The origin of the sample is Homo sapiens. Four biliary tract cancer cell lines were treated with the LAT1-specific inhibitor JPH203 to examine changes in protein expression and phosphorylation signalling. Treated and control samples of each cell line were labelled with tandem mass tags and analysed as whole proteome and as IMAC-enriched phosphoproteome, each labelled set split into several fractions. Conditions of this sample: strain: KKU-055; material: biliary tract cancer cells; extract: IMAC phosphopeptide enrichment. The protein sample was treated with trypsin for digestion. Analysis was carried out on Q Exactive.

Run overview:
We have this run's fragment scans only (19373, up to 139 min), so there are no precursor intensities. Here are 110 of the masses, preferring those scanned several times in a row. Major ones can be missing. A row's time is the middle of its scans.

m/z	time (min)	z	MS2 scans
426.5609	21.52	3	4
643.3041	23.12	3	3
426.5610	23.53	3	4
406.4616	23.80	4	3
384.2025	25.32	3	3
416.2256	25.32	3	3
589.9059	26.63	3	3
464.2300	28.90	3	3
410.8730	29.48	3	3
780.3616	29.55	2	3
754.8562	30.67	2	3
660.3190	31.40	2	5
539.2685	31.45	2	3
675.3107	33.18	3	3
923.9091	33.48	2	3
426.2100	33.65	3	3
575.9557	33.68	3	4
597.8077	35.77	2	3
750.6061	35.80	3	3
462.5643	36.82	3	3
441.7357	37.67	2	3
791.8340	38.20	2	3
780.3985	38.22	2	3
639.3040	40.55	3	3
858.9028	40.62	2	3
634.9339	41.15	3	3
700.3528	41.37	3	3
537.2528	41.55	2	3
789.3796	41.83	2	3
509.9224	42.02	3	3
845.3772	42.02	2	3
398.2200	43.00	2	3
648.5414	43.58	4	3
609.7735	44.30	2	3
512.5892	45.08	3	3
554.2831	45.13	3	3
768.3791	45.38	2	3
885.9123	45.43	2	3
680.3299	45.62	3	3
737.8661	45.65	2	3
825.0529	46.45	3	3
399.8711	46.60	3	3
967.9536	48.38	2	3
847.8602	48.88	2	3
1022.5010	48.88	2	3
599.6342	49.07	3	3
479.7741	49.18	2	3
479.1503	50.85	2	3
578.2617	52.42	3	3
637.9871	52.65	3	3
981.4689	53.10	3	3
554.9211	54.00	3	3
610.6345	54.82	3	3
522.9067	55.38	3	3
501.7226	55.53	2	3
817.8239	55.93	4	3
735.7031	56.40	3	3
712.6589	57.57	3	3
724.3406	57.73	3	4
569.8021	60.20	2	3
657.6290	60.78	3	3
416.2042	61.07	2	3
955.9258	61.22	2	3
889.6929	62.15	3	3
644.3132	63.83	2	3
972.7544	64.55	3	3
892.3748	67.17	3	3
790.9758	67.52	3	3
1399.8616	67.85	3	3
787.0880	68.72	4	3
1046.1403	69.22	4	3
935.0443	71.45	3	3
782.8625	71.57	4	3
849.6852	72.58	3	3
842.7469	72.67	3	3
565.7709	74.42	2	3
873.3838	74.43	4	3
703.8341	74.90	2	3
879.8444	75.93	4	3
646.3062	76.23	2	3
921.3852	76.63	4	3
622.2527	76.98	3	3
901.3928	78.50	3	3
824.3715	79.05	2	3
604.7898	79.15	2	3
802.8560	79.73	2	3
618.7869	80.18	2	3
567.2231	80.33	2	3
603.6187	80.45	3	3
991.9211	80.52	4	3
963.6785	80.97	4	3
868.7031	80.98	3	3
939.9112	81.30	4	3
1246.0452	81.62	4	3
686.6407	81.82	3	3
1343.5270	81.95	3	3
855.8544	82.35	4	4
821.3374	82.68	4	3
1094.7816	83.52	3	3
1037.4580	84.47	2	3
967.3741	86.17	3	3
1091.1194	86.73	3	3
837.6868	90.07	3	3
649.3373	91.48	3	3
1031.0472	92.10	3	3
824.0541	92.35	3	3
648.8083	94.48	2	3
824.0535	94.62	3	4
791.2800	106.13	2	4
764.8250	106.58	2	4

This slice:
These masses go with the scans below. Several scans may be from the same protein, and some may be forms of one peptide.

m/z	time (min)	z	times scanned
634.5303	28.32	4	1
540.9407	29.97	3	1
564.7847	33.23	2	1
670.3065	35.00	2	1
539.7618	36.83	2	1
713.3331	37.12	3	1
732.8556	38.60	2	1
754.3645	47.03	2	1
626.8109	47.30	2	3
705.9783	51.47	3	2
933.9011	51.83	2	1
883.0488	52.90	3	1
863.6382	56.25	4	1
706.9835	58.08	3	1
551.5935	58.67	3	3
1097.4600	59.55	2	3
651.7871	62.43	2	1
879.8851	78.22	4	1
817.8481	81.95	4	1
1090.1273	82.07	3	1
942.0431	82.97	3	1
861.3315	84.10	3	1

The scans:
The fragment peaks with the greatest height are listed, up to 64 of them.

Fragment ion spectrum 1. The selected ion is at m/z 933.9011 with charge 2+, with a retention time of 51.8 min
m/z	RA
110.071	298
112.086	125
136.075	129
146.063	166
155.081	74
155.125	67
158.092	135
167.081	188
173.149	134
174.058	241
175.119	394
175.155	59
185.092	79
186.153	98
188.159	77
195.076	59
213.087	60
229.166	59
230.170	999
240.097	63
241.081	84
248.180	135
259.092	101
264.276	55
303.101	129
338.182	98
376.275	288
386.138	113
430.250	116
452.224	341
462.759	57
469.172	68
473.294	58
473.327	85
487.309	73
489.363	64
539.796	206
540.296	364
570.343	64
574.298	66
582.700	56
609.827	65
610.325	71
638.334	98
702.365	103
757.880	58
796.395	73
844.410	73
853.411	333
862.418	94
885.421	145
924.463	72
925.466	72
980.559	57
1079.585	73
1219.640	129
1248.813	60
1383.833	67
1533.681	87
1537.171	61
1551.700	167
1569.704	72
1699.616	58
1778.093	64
Suggested sequence: [Acetyl]-METM[Oxidation]AS[Phospho]PGK[TMT6plex]DNYR (0.98)
Protein: Importin subunit alpha-7 (KPNA6, O60684)
Peak annotations: imm(R-NH3) (112.086); imm(Y) (136.075); a(1) (146.063); y(1)-NH3 (158.092); b(1) (174.058); y(1) (175.119); cleaved tag (230.170); b(2) (303.101); y(2) (338.182); b(3)-H2O (386.138); y(3) (452.224); y(7)^2 (539.796); y(9)-H3PO4^2 (609.827); y(9)-H3PO4^2 M+1 (610.325)

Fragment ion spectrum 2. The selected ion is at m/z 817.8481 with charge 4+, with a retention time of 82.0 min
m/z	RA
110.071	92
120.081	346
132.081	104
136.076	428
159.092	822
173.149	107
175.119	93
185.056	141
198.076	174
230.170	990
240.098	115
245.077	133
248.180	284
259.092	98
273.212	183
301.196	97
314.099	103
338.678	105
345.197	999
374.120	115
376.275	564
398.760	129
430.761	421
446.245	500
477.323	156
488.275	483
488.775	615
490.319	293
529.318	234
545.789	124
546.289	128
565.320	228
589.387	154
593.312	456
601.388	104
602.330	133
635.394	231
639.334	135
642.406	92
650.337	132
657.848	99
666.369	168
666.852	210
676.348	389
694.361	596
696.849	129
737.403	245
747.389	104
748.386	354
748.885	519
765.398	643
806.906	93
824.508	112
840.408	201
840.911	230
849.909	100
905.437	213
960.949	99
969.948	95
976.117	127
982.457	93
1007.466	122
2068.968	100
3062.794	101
Suggested sequence: [TMT6plex]-N[Deamidated]T[Phospho]FT[Phospho]AWSDEESDYEIDDRDVNK[TMT6plex] (0.60); [TMT6plex]-NTFTAWS[Phospho]DEES[Phospho]DYEIDDRDVNK[TMT6plex] selected as M+1 (0.15); [TMT6plex]-NTFT[Phospho]AWSDEES[Phospho]DYEIDDRDVNK[TMT6plex] selected as M+1 (0.05); something unlisted (0.20)
Protein: La-related protein 1 (LARP1, Q6PKG0)
Peak annotations (top candidate): imm(F) (120.081); imm(Y) (136.076); imm(W) (159.092); cleaved tag (230.170); b(1) (345.197); int DEE (374.120); y(1) (376.275); y(5)^2 (430.761); y(6)^2 (488.275); y(2) (490.319); y(7)^2 (545.789); y(7)^2 M+1 (546.289); y(3) (589.387); y(8)^2 (602.330); y(9)-H2O^2 (657.848); y(9)^2 (666.852); y(10)^2 (748.386); y(10)^2 M+1 (748.885); y(12)-H2O^2 (840.408); y(12)-H2O^2 M+1 (840.911); y(14)-NH3^2 (969.948)

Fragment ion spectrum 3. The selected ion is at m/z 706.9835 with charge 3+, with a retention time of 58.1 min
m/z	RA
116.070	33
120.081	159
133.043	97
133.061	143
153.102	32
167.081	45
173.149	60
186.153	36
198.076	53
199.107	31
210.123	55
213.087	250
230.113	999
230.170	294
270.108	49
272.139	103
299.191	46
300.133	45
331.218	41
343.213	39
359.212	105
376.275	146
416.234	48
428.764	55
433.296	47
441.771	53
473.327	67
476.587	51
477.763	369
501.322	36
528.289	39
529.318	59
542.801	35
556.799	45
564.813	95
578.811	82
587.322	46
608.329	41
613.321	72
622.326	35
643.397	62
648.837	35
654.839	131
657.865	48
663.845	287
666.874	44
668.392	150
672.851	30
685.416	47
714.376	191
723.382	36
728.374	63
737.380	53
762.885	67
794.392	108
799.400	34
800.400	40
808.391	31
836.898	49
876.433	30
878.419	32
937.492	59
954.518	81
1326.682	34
Suggested sequence: [TMT6plex]-EGLRPGDTTS[Phospho]TFC[Carbamidomethyl]GTPN (0.45); [TMT6plex]-EGLRPGDTTST[Phospho]FC[Carbamidomethyl]GTPN (0.30); [TMT6plex]-EGLRPGDTTSTFC[Carbamidomethyl]GT[Phospho]PN (0.15)
Protein: Protein kinase C iota type (PRKCI, P41743)
Peak annotations (top candidate): imm(F) (120.081); imm(C(cam)) (133.043); y(1) (133.061); int TP (199.107); y(2)-NH3 (213.087); y(2) (230.113); cleaved tag (230.170); int PGD (270.108); a(1) (331.218); b(4)^2 (343.213); b(1) (359.212); b(2) (416.234); b(7)^2 (477.763); a(3) (501.322); b(8)^2 (528.289); b(3) (529.318); b(9)^2 (578.811); b(10)-H3PO4^2 (613.321); b(11)-H3PO4^2 (663.845); b(4)-NH3 (668.392); b(4) (685.416); b(12)-H3PO4^2 (737.380); b(7)-NH3 (937.492); b(7) (954.518); b(11)-H3PO4 (1326.682)

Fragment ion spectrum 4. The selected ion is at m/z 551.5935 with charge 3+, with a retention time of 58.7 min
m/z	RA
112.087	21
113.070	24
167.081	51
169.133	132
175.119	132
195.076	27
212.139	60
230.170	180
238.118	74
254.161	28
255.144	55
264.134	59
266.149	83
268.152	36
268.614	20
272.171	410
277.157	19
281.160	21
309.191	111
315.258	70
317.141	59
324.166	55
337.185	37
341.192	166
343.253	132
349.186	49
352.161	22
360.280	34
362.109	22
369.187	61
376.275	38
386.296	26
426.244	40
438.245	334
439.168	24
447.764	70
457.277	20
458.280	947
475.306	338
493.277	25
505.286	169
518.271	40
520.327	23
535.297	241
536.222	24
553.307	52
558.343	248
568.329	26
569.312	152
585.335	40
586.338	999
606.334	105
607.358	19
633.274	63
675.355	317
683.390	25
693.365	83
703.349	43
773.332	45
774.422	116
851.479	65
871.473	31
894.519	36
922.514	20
Suggested sequence: [TMT6plex]-LDQPVS[Phospho]APPS[Phospho]PR (0.99)
Protein: Coiled-coil domain-containing protein 6 (CCDC6, Q16204)
Peak annotations: imm(R-NH3) (112.087); y(1) (175.119); cleaved tag (230.170); y(2)-H2O (254.161); y(2)-NH3 (255.144); int APP (266.149); y(5)-H3PO4^2 (268.152); y(4)^2 (268.614); y(2) (272.171); a(1) (315.258); y(5)^2 (317.141); y(3)-H3PO4 (341.192); b(1) (343.253); int PPS[Phospho] (362.109); y(4)-H3PO4 (438.245); y(3) (439.168); b(2) (458.280); y(5)-H3PO4 (535.297); y(4) (536.222); a(3) (558.343); b(3)-H2O (568.329); b(3)-NH3 (569.312); b(3) (586.338); y(6)-H3PO4 (606.334); y(5) (633.274); b(4) (683.390); y(7)-H3PO4 (773.332); b(6)-H3PO4 (851.479); b(7)-H3PO4 (922.514)

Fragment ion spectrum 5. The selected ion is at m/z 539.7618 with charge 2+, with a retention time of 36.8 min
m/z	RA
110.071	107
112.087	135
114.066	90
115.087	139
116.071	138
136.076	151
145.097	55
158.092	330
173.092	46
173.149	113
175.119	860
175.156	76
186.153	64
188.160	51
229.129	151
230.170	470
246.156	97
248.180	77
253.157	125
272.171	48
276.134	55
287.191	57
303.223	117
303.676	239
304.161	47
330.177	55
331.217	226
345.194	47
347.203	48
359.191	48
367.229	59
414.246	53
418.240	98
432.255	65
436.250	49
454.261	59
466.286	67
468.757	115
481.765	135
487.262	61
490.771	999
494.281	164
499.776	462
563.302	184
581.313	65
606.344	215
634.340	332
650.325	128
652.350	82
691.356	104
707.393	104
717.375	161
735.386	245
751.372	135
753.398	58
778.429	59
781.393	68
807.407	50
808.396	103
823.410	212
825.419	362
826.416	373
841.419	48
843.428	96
Suggested sequence: [TMT6plex]-TYS[Phospho]ATAR (0.95)
Protein: Cold shock domain-containing protein C2 (CSDC2, Q9Y534)
Peak annotations: imm(R-NH3) (112.087); imm(Y) (136.076); int AT-CO (145.097); y(1)-NH3 (158.092); int AT (173.092); y(1) (175.119); y(2)-NH3 (229.129); cleaved tag (230.170); y(2) (246.156); a(1) (303.223); y(3)-NH3 (330.177); b(1) (331.217); y(3) (347.203); y(4) (418.240); a(2) (466.286); y(5)-H3PO4 (487.262); parent-H3PO4^2 (490.771); b(2) (494.281); b(3)-H3PO4 (563.302); b(4)-H3PO4 (634.340); y(6)-H3PO4 (650.325); b(5)-H3PO4 (735.386)

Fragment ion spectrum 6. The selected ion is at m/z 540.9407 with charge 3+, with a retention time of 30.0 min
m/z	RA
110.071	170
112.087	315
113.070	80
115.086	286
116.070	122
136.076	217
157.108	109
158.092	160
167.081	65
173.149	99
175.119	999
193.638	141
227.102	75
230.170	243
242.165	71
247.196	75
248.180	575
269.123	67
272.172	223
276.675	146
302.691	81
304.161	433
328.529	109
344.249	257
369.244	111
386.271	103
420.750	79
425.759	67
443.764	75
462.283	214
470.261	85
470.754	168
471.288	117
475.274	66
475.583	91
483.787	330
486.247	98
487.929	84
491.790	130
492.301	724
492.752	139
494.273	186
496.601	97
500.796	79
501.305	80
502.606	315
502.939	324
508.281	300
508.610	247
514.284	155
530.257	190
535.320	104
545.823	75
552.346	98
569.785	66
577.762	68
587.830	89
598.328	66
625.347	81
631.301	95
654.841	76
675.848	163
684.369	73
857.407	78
Suggested sequence: [TMT6plex]-RPS[Phospho]PSRTPEER (0.99)
Protein: Nuclear factor related to kappa-B-binding protein (NFRKB, Q6P4R8)
Peak annotations: imm(R-NH3) (112.087); y(1)-H2O (157.108); y(1)-NH3 (158.092); y(1) (175.119); b(1)^2 (193.638); cleaved tag (230.170); b(2)^2 (242.165); b(3)-H3PO4^2 (276.675); y(2) (304.161); b(1) (386.271); y(8)^2 (486.247); parent-H3PO4^3 (508.281); y(4) (530.257); b(8)-H3PO4^2 (545.823); b(3)-H3PO4 (552.346); y(5) (631.301); y(7)-NH3 (857.407)

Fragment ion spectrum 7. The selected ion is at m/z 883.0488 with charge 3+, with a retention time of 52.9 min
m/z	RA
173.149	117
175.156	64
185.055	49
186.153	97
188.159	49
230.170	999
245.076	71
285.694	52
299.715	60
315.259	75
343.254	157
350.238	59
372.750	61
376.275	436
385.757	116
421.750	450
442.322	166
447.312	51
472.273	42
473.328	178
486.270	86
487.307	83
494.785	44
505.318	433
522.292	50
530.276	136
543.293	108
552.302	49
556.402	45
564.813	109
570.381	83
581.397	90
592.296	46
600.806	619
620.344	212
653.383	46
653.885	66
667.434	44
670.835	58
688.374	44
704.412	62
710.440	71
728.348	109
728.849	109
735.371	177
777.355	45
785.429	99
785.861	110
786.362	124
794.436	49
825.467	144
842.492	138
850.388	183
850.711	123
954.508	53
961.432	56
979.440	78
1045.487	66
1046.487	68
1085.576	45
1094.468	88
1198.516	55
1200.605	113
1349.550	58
Suggested sequence: [TMT6plex]-LVREDENDAS[Phospho]DDEDDDEK[TMT6plex] (0.99)
Protein: PAX3- and PAX7-binding protein 1 (PAXBP1, Q9Y5B6)
Peak annotations: cleaved tag (230.170); int ED (245.076); b(3)^2 (299.715); a(1) (315.259); b(1) (343.254); y(1) (376.275); b(5)^2 (421.750); b(2) (442.322); b(6)^2 (486.270); y(2)-H2O (487.307); y(2) (505.318); b(7)^2 (543.293); b(3)-NH3 (581.397); b(8)-NH3^2 (592.296); b(8)^2 (600.806); y(3) (620.344); b(10)-H3PO4^2 (670.835); b(4)-NH3 (710.440); b(11)-H3PO4^2 (728.348); b(11)-H3PO4^2 M+1 (728.849); y(4) (735.371); b(12)-H3PO4^2 (785.861); b(12)-H3PO4^2 M+1 (786.362); b(5)-NH3 (825.467); b(5) (842.492); b(6)-NH3 (954.508); y(6)-H2O (961.432); y(6) (979.440); b(7) (1085.576); y(7) (1094.468); b(8) (1200.605); y(10)-H3PO4 (1349.550)

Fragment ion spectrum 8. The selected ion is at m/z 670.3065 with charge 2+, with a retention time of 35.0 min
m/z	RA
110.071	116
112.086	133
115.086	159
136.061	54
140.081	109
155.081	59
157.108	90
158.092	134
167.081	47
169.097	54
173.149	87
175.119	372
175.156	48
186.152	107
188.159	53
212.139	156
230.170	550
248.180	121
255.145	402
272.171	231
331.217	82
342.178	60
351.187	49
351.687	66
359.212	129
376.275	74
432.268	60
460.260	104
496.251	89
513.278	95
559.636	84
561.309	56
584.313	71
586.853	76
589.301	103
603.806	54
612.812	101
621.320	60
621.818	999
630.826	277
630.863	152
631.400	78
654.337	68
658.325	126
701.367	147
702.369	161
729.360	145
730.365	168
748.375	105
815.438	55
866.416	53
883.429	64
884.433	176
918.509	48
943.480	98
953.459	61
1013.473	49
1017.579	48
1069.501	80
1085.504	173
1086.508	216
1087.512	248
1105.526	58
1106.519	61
Suggested sequence: [TMT6plex]-ETES[Phospho]APGSPR (0.99)
Protein: La-related protein 1 (LARP1, Q6PKG0)
Peak annotations: imm(R-NH3) (112.086); y(1)-H2O (157.108); y(1)-NH3 (158.092); y(1) (175.119); cleaved tag (230.170); y(2)-NH3 (255.145); y(2) (272.171); a(1) (331.217); y(3)-NH3 (342.178); b(1) (359.212); a(2) (432.268); b(2) (460.260); y(5)-NH3 (496.251); y(5) (513.278); a(3) (561.309); y(6) (584.313); b(3) (589.301); parent-H3PO4^2 (621.320); b(4)-H3PO4 (658.325); b(5)-H3PO4 (729.360); b(7)-H3PO4 (883.429)

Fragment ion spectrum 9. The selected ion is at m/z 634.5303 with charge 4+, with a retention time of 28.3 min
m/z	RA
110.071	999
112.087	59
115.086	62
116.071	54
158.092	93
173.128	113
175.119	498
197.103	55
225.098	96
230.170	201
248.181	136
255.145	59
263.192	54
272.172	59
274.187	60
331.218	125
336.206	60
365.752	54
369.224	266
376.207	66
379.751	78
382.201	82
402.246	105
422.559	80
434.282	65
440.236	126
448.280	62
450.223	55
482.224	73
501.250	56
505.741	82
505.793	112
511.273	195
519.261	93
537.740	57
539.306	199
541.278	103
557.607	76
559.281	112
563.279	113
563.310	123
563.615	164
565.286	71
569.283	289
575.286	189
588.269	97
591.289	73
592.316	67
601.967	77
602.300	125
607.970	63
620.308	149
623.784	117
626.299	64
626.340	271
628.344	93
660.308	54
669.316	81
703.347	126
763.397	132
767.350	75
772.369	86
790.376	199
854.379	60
Suggested sequence: [TMT6plex]-DSSTM[Oxidation]SHTVAGGGS[Phospho]GDHSHQVR (0.90); [TMT6plex]-DSSTM[Oxidation]SHT[Phospho]VAGGGSGDHSHQVR (0.10)
Protein: Protein kinase C iota type (PRKCI, P41743)
Peak annotations (top candidate): imm(H) (110.071); imm(R-NH3) (112.087); y(1)-NH3 (158.092); y(1) (175.119); int SH-CO (197.103); int SH (225.098); cleaved tag (230.170); y(2) (274.187); y(6)^2 (382.201); y(3) (402.246); b(3)-H2O (501.250); b(3) (519.261); b(8)-H2O^2 (537.740); y(4) (539.306); y(12)-H3PO4^2 (588.269); a(4) (592.316); b(4)-H2O (602.300); b(4) (620.308); y(13)-H3PO4^2 (623.784); y(5) (626.340); b(11)^2 (660.308); b(5)-CH4SO (703.347); y(6) (763.397); b(5) (767.350); b(6)-CH4SO (790.376); b(6) (854.379)

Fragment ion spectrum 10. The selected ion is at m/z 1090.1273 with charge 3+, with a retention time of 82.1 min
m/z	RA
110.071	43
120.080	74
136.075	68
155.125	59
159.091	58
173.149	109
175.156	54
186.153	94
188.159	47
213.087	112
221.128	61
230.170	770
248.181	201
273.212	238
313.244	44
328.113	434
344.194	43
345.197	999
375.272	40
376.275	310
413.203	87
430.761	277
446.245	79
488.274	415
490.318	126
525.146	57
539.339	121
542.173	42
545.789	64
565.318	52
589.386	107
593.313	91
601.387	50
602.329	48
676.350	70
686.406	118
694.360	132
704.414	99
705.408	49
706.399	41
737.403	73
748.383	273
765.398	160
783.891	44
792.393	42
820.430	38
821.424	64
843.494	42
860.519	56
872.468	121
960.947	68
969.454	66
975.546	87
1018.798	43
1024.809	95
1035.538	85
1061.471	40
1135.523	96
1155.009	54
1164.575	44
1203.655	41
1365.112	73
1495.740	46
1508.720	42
Suggested sequence: [TMT6plex]-N[Deamidated]T[Phospho]FT[Phospho]AWSDEESDYEIDDRDVNK[TMT6plex] (0.80); something unlisted (0.20)
Protein: La-related protein 1 (LARP1, Q6PKG0), if the peptide is right
Peak annotations: imm(F) (120.080); imm(Y) (136.075); imm(W) (159.091); cleaved tag (230.170); y(4)-NH3^2 (344.194); b(1) (345.197); y(1) (376.275); y(5)^2 (430.761); y(6)^2 (488.274); y(2) (490.318); y(7)^2 (545.789); y(3) (589.386); y(8)^2 (602.329); y(4)-H2O (686.406); y(4) (704.414); y(10)^2 (748.383); y(5)-NH3 (843.494); y(5) (860.519); y(14)-H2O^2 (969.454); y(6) (975.546); y(8) (1203.655)

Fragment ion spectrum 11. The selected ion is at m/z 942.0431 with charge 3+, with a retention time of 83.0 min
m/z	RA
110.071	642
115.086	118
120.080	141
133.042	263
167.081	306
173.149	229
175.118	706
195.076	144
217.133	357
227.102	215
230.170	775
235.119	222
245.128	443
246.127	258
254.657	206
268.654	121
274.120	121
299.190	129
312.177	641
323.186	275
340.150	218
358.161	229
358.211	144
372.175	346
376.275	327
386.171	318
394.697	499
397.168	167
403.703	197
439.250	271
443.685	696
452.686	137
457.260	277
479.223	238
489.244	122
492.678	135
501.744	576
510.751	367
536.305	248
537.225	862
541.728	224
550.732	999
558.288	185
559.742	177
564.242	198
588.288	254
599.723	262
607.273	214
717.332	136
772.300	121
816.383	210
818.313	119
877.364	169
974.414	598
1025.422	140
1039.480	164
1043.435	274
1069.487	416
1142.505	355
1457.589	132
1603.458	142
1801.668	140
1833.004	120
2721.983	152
Suggested sequence: [TMT6plex]-S[Phospho]AS[Phospho]PHDVDLC[Carbamidomethyl]LVS[Phospho]PC[Carbamidomethyl]EFEHR (0.99)
Protein: Microtubule-associated protein 1S (MAP1S, Q66K74)
Peak annotations: imm(H) (110.071); imm(F) (120.080); imm(C(cam)) (133.042); y(1) (175.118); cleaved tag (230.170); int PH (235.119); int LC[Carbamidomethyl]-CO (246.127); int LC[Carbamidomethyl] (274.120); y(2) (312.177); b(5)-H3PO4^2 (386.171); b(1) (397.168); b(6)-H3PO4^2 (443.685); b(6)^2 (492.678); b(3)-H3PO4 (537.225); b(8)-H3PO4^2 (550.732); int PHDVD (564.242); y(4) (588.288); b(8)^2 (599.723); b(9)-H3PO4^2 (607.273); y(5) (717.332); y(6) (877.364); y(7) (974.414); y(8)-H3PO4 (1043.435); y(9)-H3PO4 (1142.505)

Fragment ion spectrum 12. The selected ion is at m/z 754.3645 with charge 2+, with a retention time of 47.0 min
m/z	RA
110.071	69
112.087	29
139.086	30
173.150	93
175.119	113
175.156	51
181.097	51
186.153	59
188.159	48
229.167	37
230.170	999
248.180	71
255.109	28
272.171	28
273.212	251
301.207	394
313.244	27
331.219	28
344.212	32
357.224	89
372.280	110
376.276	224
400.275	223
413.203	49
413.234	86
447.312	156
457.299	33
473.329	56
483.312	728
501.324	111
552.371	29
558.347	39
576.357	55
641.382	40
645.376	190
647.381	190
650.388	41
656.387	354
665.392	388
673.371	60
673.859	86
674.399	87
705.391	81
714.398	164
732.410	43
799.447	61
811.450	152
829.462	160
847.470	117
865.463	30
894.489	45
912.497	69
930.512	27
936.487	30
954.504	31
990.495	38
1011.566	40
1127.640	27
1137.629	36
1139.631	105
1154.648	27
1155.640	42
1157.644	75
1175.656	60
Suggested sequence: [TMT6plex]-AVT[Phospho]PSS[Phospho]EAK[TMT6plex] (0.90); [TMT6plex]-AVT[Phospho]PS[Phospho]SEAK[TMT6plex] (0.05)
Protein: Ataxin-2 (ATXN2, Q99700)
Peak annotations (top candidate): cleaved tag (230.170); a(1) (273.212); b(1) (301.207); a(2) (372.280); y(1) (376.276); b(2) (400.275); y(2) (447.312); b(3)-H3PO4 (483.312); y(3)-H2O (558.347); y(3) (576.357); y(4)-H3PO4 (645.376); y(5)-H3PO4 (732.410); y(6)-H3PO4 (829.462)

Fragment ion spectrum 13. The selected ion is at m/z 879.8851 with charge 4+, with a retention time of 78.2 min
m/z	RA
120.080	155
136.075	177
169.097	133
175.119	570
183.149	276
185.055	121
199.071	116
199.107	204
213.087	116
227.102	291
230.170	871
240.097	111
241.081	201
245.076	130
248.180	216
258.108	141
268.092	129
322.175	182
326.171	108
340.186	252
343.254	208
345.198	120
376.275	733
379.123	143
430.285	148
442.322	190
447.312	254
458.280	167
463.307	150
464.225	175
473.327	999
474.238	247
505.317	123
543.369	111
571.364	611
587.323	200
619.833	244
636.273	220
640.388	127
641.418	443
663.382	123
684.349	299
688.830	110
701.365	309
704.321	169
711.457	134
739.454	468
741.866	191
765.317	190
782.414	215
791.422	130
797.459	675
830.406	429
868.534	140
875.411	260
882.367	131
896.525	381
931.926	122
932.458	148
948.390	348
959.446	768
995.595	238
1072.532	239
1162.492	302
Suggested sequence: [TMT6plex]-DELNEELIQEES[Phospho]S[Phospho]EDEGEYEEVRK[TMT6plex] (0.90)
Protein: Ribosome quality control complex subunit NEMF (NEMF, O60524)
Peak annotations: imm(Y) (136.075); cleaved tag (230.170); b(1) (345.198); y(1) (376.275); b(2) (474.238); b(3) (587.323); y(8)^2 (619.833); y(9)^2 (684.349); b(4) (701.365); y(10)^2 (741.866); b(5) (830.406); b(6) (959.446); b(7) (1072.532)

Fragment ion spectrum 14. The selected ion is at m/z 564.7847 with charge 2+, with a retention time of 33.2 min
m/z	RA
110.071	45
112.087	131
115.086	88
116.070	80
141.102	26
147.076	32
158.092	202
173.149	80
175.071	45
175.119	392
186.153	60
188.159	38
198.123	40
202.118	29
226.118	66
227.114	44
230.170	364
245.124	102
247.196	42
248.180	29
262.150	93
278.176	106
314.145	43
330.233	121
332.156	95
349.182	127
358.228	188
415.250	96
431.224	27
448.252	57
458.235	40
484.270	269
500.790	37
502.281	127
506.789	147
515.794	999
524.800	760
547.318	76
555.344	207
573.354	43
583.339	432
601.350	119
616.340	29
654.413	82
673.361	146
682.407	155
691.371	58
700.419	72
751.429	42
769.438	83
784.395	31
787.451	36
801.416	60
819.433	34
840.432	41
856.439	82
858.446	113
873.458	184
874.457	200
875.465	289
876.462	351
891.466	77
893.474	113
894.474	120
Suggested sequence: [TMT6plex]-QGS[Phospho]VVSSR (0.99)
Protein: FERM domain-containing protein 8 (FRMD8, Q9BZ67)
Peak annotations: imm(R-NH3) (112.087); int SS-CO (147.076); y(1)-NH3 (158.092); int SS (175.071); y(1) (175.119); cleaved tag (230.170); y(2)-NH3 (245.124); y(2) (262.150); a(1) (330.233); y(3)-NH3 (332.156); y(3) (349.182); b(1) (358.228); b(2) (415.250); y(4)-NH3 (431.224); y(4) (448.252); b(3)-H3PO4 (484.270); parent-H3PO4^2 (515.794); y(5) (547.318); b(4)-H3PO4 (583.339); y(6)-H3PO4 (616.340); y(7)-H3PO4 (673.361); b(5)-H3PO4 (682.407); b(6)-H3PO4 (769.438)

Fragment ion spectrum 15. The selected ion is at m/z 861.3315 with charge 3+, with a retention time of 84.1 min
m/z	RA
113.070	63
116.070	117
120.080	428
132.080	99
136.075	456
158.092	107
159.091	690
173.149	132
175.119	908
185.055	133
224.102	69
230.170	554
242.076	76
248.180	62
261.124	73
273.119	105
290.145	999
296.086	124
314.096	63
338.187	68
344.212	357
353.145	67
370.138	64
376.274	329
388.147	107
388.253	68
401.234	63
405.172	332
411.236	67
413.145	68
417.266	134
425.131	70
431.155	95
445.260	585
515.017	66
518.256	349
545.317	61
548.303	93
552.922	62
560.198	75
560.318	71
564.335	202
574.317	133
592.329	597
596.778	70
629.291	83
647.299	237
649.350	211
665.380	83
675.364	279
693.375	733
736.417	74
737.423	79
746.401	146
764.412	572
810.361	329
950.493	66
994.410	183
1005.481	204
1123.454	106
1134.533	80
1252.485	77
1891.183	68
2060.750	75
Suggested sequence: [TMT6plex]-NTFTAWS[Phospho]DEES[Phospho]DYEIDDR (0.99)
Protein: La-related protein 1 (LARP1, Q6PKG0)
Peak annotations: imm(F) (120.080); imm(Y) (136.075); y(1)-NH3 (158.092); imm(W) (159.091); y(1) (175.119); cleaved tag (230.170); y(2)-NH3 (273.119); y(2) (290.145); b(1) (344.212); y(3)-NH3 (388.147); y(3) (405.172); a(2) (417.266); b(2) (445.260); y(4) (518.256); a(3) (564.335); b(3)-H2O (574.317); b(3) (592.329); y(5)-H2O (629.291); y(5) (647.299); a(4) (665.380); b(4)-H2O (675.364); b(4) (693.375); a(5) (736.417); b(5)-H2O (746.401); b(5) (764.412); y(6) (810.361); b(6) (950.493); y(8)-H3PO4 (994.410); y(9)-H3PO4 (1123.454); b(8)-H3PO4 (1134.533); y(10)-H3PO4 (1252.485)

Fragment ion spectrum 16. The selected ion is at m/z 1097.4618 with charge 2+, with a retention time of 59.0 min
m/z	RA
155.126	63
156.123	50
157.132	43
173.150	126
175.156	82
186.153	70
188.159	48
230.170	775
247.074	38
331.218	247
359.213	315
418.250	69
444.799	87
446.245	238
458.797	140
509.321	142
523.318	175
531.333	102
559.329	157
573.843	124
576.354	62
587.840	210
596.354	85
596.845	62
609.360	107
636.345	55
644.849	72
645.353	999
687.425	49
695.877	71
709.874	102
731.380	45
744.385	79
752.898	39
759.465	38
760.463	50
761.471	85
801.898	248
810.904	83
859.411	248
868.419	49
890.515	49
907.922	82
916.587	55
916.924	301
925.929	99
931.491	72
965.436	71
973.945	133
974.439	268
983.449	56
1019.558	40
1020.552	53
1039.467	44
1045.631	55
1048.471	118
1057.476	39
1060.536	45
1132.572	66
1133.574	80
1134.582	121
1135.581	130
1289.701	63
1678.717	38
Suggested sequence: [TMT6plex]-ESLK[TMT6plex]EEDES[Phospho]DDDNM (0.99)
Protein: Proteasome subunit alpha type-3 (PSMA3, P25788)
Peak annotations: cleaved tag (230.170); y(2)-NH3 (247.074); a(1) (331.218); b(1) (359.213); a(2) (418.250); b(2) (446.245); a(3) (531.333); b(3) (559.329); b(7)-H2O^2 (636.345); b(7)^2 (645.353); int SLK[TMT6plex]E (687.425); b(8)^2 (709.874); int K[TMT6plex]EED (731.380); b(9)-H3PO4^2 (744.385); b(10)-H3PO4^2 (801.898); b(11)-H3PO4^2 (859.411); b(4) (916.587); b(12)-H3PO4^2 (916.924); b(13)-H3PO4^2 (973.945); b(13)-H3PO4^2 M+1 (974.439); b(5) (1045.631); parent-H3PO4^2 (1048.471); b(7) (1289.701)

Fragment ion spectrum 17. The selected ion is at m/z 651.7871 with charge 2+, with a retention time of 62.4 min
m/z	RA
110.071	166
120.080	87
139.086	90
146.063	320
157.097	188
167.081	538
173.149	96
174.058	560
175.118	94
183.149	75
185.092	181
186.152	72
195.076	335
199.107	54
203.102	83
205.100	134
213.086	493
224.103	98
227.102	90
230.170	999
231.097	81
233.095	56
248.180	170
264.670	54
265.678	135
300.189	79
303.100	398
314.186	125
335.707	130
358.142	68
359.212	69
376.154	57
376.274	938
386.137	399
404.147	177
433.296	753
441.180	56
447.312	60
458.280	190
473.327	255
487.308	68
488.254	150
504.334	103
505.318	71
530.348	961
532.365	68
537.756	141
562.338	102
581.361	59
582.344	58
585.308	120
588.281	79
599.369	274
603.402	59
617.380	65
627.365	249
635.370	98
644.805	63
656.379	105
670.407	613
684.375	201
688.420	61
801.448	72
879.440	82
Suggested sequence: [Acetyl]-METMAS[Phospho]PGK[TMT6plex] (0.99)
Protein: Importin subunit alpha-7 (KPNA6, O60684)
Peak annotations: a(1) (146.063); b(1) (174.058); int ET-CO (203.102); int TM-CO (205.100); int ET-H2O (213.086); cleaved tag (230.170); int ET (231.097); int TM (233.095); y(4)-H3PO4^2 (300.189); b(2) (303.100); y(5)-H3PO4^2 (335.707); a(3) (376.154); y(1) (376.274); b(3)-H2O (386.137); b(3) (404.147); y(2) (433.296); y(3) (530.348); y(4)-H3PO4 (599.369); y(5)-H3PO4 (670.407); y(6)-H3PO4 (801.448)

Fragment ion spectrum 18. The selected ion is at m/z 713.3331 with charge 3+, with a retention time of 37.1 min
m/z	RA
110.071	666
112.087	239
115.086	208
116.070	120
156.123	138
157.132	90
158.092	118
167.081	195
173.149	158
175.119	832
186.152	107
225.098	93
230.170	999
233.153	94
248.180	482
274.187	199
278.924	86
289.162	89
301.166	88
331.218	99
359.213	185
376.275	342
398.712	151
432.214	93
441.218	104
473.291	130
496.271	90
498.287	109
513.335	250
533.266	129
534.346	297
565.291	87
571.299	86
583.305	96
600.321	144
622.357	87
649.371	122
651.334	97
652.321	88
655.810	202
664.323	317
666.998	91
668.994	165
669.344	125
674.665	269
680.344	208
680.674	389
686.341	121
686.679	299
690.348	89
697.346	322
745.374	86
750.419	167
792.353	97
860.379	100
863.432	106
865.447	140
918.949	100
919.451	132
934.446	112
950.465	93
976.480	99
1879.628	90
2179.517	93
Suggested sequence: [TMT6plex]-EHSNPS[Phospho]PSQDTDGTK[TMT6plex] (0.90); [TMT6plex]-EHSNPSPS[Phospho]QDTDGTK[TMT6plex] (0.10)
Protein: Signal-induced proliferation-associated 1-like protein 3 (SIPA1L3, O60292)
Peak annotations (top candidate): imm(H) (110.071); cleaved tag (230.170); a(1) (331.218); b(1) (359.213); y(1) (376.275); b(6)-H3PO4^2 (432.214); b(2) (496.271); y(3) (534.346); b(3)-H2O (565.291); b(3) (583.305); y(4) (649.371); parent-H3PO4^3 (680.674); b(4) (697.346); y(5) (750.419); y(6) (865.447); y(7)-NH3 (976.480)

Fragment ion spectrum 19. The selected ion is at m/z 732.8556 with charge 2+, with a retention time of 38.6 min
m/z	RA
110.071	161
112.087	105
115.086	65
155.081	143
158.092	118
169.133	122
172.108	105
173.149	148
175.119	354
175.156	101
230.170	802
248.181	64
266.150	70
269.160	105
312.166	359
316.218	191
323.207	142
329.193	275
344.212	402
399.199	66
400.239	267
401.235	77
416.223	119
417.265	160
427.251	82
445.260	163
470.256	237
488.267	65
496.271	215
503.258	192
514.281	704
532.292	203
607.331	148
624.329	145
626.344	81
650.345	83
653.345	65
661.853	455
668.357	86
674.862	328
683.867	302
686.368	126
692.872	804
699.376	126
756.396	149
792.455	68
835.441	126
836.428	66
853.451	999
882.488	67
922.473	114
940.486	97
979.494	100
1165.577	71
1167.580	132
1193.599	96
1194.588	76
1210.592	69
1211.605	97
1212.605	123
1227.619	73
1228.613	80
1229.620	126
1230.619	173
Suggested sequence: [TMT6plex]-NTS[Phospho]PGPVSSPGR (0.95)
Protein: Proline-rich protein 36 (PRR36, Q9H6K5)
Peak annotations: imm(R-NH3) (112.087); int PG (155.081); y(1)-NH3 (158.092); y(1) (175.119); cleaved tag (230.170); y(3)-NH3 (312.166); a(1) (316.218); y(3) (329.193); b(1) (344.212); y(4)-NH3 (399.199); y(4) (416.223); a(2) (417.265); b(2)-H2O (427.251); b(2) (445.260); y(5) (503.258); b(3)-H3PO4 (514.281); b(5)-H3PO4 (668.357); parent-H3PO4^2 (683.867); y(7) (699.376); y(8) (756.396); y(9)-H2O (835.441); y(9)-NH3 (836.428); y(9) (853.451); y(10)-H3PO4 (922.473)

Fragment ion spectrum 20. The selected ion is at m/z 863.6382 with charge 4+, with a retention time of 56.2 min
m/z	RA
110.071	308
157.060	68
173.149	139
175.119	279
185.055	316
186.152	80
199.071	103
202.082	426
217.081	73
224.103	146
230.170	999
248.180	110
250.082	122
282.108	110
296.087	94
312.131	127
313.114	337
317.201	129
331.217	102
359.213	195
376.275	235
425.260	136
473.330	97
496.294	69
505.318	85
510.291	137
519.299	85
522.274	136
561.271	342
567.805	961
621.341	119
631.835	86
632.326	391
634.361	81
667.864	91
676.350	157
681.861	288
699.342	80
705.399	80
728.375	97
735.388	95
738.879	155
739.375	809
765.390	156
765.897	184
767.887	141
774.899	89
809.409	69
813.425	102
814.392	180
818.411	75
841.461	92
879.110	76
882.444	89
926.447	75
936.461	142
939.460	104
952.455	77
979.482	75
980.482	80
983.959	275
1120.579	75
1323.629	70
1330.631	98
Suggested sequence: [TMT6plex]-EYVNS[Phospho]TSEESHDEDEIRPVQQQDLHR selected as M+2 (0.45); [TMT6plex]-EYVNST[Phospho]SEESHDEDEIRPVQQQDLHR selected as M+2 (0.15); [TMT6plex]-EYVNSTS[Phospho]EESHDEDEIRPVQQQDLHR selected as M+2 (0.15); [TMT6plex]-EYVNSTSEES[Phospho]HDEDEIRPVQQQDLHR selected as M+2 (0.10); something unlisted (0.15)
Protein: Outer mitochondrial transmembrane helix translocase (ATAD1, Q8NBU5)
Peak annotations (top candidate): imm(H) (110.071); y(1) (175.119); cleaved tag (230.170); a(1) (331.217); b(1) (359.213); y(3) (425.260); b(2) (522.274); b(3) (621.341); b(4) (735.388); y(15)^2 (939.460); y(9) (1120.579)

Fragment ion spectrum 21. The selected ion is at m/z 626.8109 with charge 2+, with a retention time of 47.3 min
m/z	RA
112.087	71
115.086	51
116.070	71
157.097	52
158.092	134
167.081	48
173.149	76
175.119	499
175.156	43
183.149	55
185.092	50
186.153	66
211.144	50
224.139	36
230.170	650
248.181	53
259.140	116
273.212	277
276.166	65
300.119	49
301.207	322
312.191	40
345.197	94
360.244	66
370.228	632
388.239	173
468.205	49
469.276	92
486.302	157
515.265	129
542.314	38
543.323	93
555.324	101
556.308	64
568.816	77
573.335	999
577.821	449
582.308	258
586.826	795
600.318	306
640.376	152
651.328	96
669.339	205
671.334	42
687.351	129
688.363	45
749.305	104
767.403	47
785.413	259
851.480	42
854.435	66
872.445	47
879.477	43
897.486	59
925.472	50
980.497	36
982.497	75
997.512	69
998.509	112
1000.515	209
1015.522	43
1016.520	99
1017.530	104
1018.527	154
Suggested sequence: [TMT6plex]-AS[Phospho]PDSPLTR (0.99)
Protein: Axin-2 (AXIN2, Q9Y2T1)
Peak annotations: imm(R-NH3) (112.087); int SP-CO (157.097); y(1)-NH3 (158.092); int SP-H2O (167.081); y(1) (175.119); int PL-CO (183.149); int SP (185.092); int PL (211.144); cleaved tag (230.170); y(2)-NH3 (259.140); a(1) (273.212); y(2) (276.166); int PDS (300.119); b(1) (301.207); int PLT (312.191); b(2)-H3PO4 (370.228); b(2) (468.205); y(4)-NH3 (469.276); y(4) (486.302); y(5)-H2O (555.324); y(5)-NH3 (556.308); y(5) (573.335); parent-H3PO4^2 (577.821); b(4)-H3PO4 (582.308); b(5)-H3PO4 (669.339); y(6)-NH3 (671.334); y(6) (688.363); b(5)-H2O (749.305); y(7)-H2O (767.403); y(7) (785.413); y(8)-H3PO4 (854.435); b(7)-H3PO4 (879.477)

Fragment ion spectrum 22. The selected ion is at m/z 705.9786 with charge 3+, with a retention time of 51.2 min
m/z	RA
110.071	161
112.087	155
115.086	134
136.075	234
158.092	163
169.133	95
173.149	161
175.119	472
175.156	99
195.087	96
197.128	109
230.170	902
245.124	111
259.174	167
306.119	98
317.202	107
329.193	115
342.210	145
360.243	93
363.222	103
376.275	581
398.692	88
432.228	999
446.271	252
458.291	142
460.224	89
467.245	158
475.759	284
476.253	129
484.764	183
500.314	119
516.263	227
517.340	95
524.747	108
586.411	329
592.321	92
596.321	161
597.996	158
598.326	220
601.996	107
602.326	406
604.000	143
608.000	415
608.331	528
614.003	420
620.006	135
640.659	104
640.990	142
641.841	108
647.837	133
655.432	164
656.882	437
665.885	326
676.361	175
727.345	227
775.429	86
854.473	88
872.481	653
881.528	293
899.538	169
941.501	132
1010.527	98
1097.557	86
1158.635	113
Suggested sequence: unidentified

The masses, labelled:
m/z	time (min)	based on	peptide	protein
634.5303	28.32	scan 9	[TMT6plex]-DSSTM[Oxidation]SHTVAGGGS[Phospho]GDHSHQVR (site uncertain)	PRKCI
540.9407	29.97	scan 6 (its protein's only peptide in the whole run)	[TMT6plex]-RPS[Phospho]PSRTPEER	NFRKB (rests on one peptide)
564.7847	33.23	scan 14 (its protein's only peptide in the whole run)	[TMT6plex]-QGS[Phospho]VVSSR	FRMD8 (rests on one peptide)
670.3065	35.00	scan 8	[TMT6plex]-ETES[Phospho]APGSPR	LARP1
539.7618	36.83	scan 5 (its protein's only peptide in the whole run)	[TMT6plex]-TYS[Phospho]ATAR	CSDC2 (rests on one peptide)
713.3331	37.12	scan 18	[TMT6plex]-EHSNPS[Phospho]PSQDTDGTK[TMT6plex] (site uncertain)	SIPA1L3
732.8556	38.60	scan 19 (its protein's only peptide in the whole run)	[TMT6plex]-NTS[Phospho]PGPVSSPGR	PRR36 (rests on one peptide)
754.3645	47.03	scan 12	[TMT6plex]-AVT[Phospho]PSS[Phospho]EAK[TMT6plex] (site uncertain)	ATXN2
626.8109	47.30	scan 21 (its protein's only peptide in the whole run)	[TMT6plex]-AS[Phospho]PDSPLTR	AXIN2 (rests on one peptide)
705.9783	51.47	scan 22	unknown	-
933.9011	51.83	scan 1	[Acetyl]-METM[Oxidation]AS[Phospho]PGK[TMT6plex]DNYR	KPNA6
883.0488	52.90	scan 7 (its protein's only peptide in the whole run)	[TMT6plex]-LVREDENDAS[Phospho]DDEDDDEK[TMT6plex]	PAXBP1 (rests on one peptide)
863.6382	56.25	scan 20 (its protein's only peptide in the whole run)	[TMT6plex]-EYVNS[Phospho]TSEESHDEDEIRPVQQQDLHR selected as M+2 (site uncertain)	ATAD1 (rests on one peptide)
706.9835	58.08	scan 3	[TMT6plex]-EGLRPGDTTS[Phospho]TFC[Carbamidomethyl]GTPN (site uncertain)	PRKCI
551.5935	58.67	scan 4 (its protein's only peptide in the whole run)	[TMT6plex]-LDQPVS[Phospho]APPS[Phospho]PR	CCDC6 (rests on one peptide)
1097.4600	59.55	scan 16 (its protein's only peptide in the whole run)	[TMT6plex]-ESLK[TMT6plex]EEDES[Phospho]DDDNM	PSMA3 (rests on one peptide)
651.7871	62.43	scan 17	[Acetyl]-METMAS[Phospho]PGK[TMT6plex]	KPNA6
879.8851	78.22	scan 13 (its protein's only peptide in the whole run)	[TMT6plex]-DELNEELIQEES[Phospho]S[Phospho]EDEGEYEEVRK[TMT6plex]	NEMF (rests on one peptide)
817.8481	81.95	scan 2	[TMT6plex]-N[Deamidated]T[Phospho]FT[Phospho]AWSDEESDYEIDDRDVNK[TMT6plex] (modification uncertain)	LARP1
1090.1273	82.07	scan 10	[TMT6plex]-N[Deamidated]T[Phospho]FT[Phospho]AWSDEESDYEIDDRDVNK[TMT6plex] (uncertain)	LARP1, if the peptide is right
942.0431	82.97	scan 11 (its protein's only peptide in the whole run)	[TMT6plex]-S[Phospho]AS[Phospho]PHDVDLC[Carbamidomethyl]LVS[Phospho]PC[Carbamidomethyl]EFEHR	MAP1S (rests on one peptide)
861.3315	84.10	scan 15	[TMT6plex]-NTFTAWS[Phospho]DEES[Phospho]DYEIDDR	LARP1

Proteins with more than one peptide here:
- Scans 1 and 17: 2 peptides of Importin subunit alpha-7 (KPNA6, O60684). These scans cover residues 1-13 of its 536 residues.
- Scans 2, 8 and 15: 3 peptides of La-related protein 1 (LARP1, Q6PKG0). These scans cover residues 514-523 and 621-642 of its 1096 residues. Scan 10 may belong here too.
- Scans 3 and 9: 2 peptides of Protein kinase C iota type (PRKCI, P41743). These scans cover residues 6-27 and 402-418 of its 596 residues.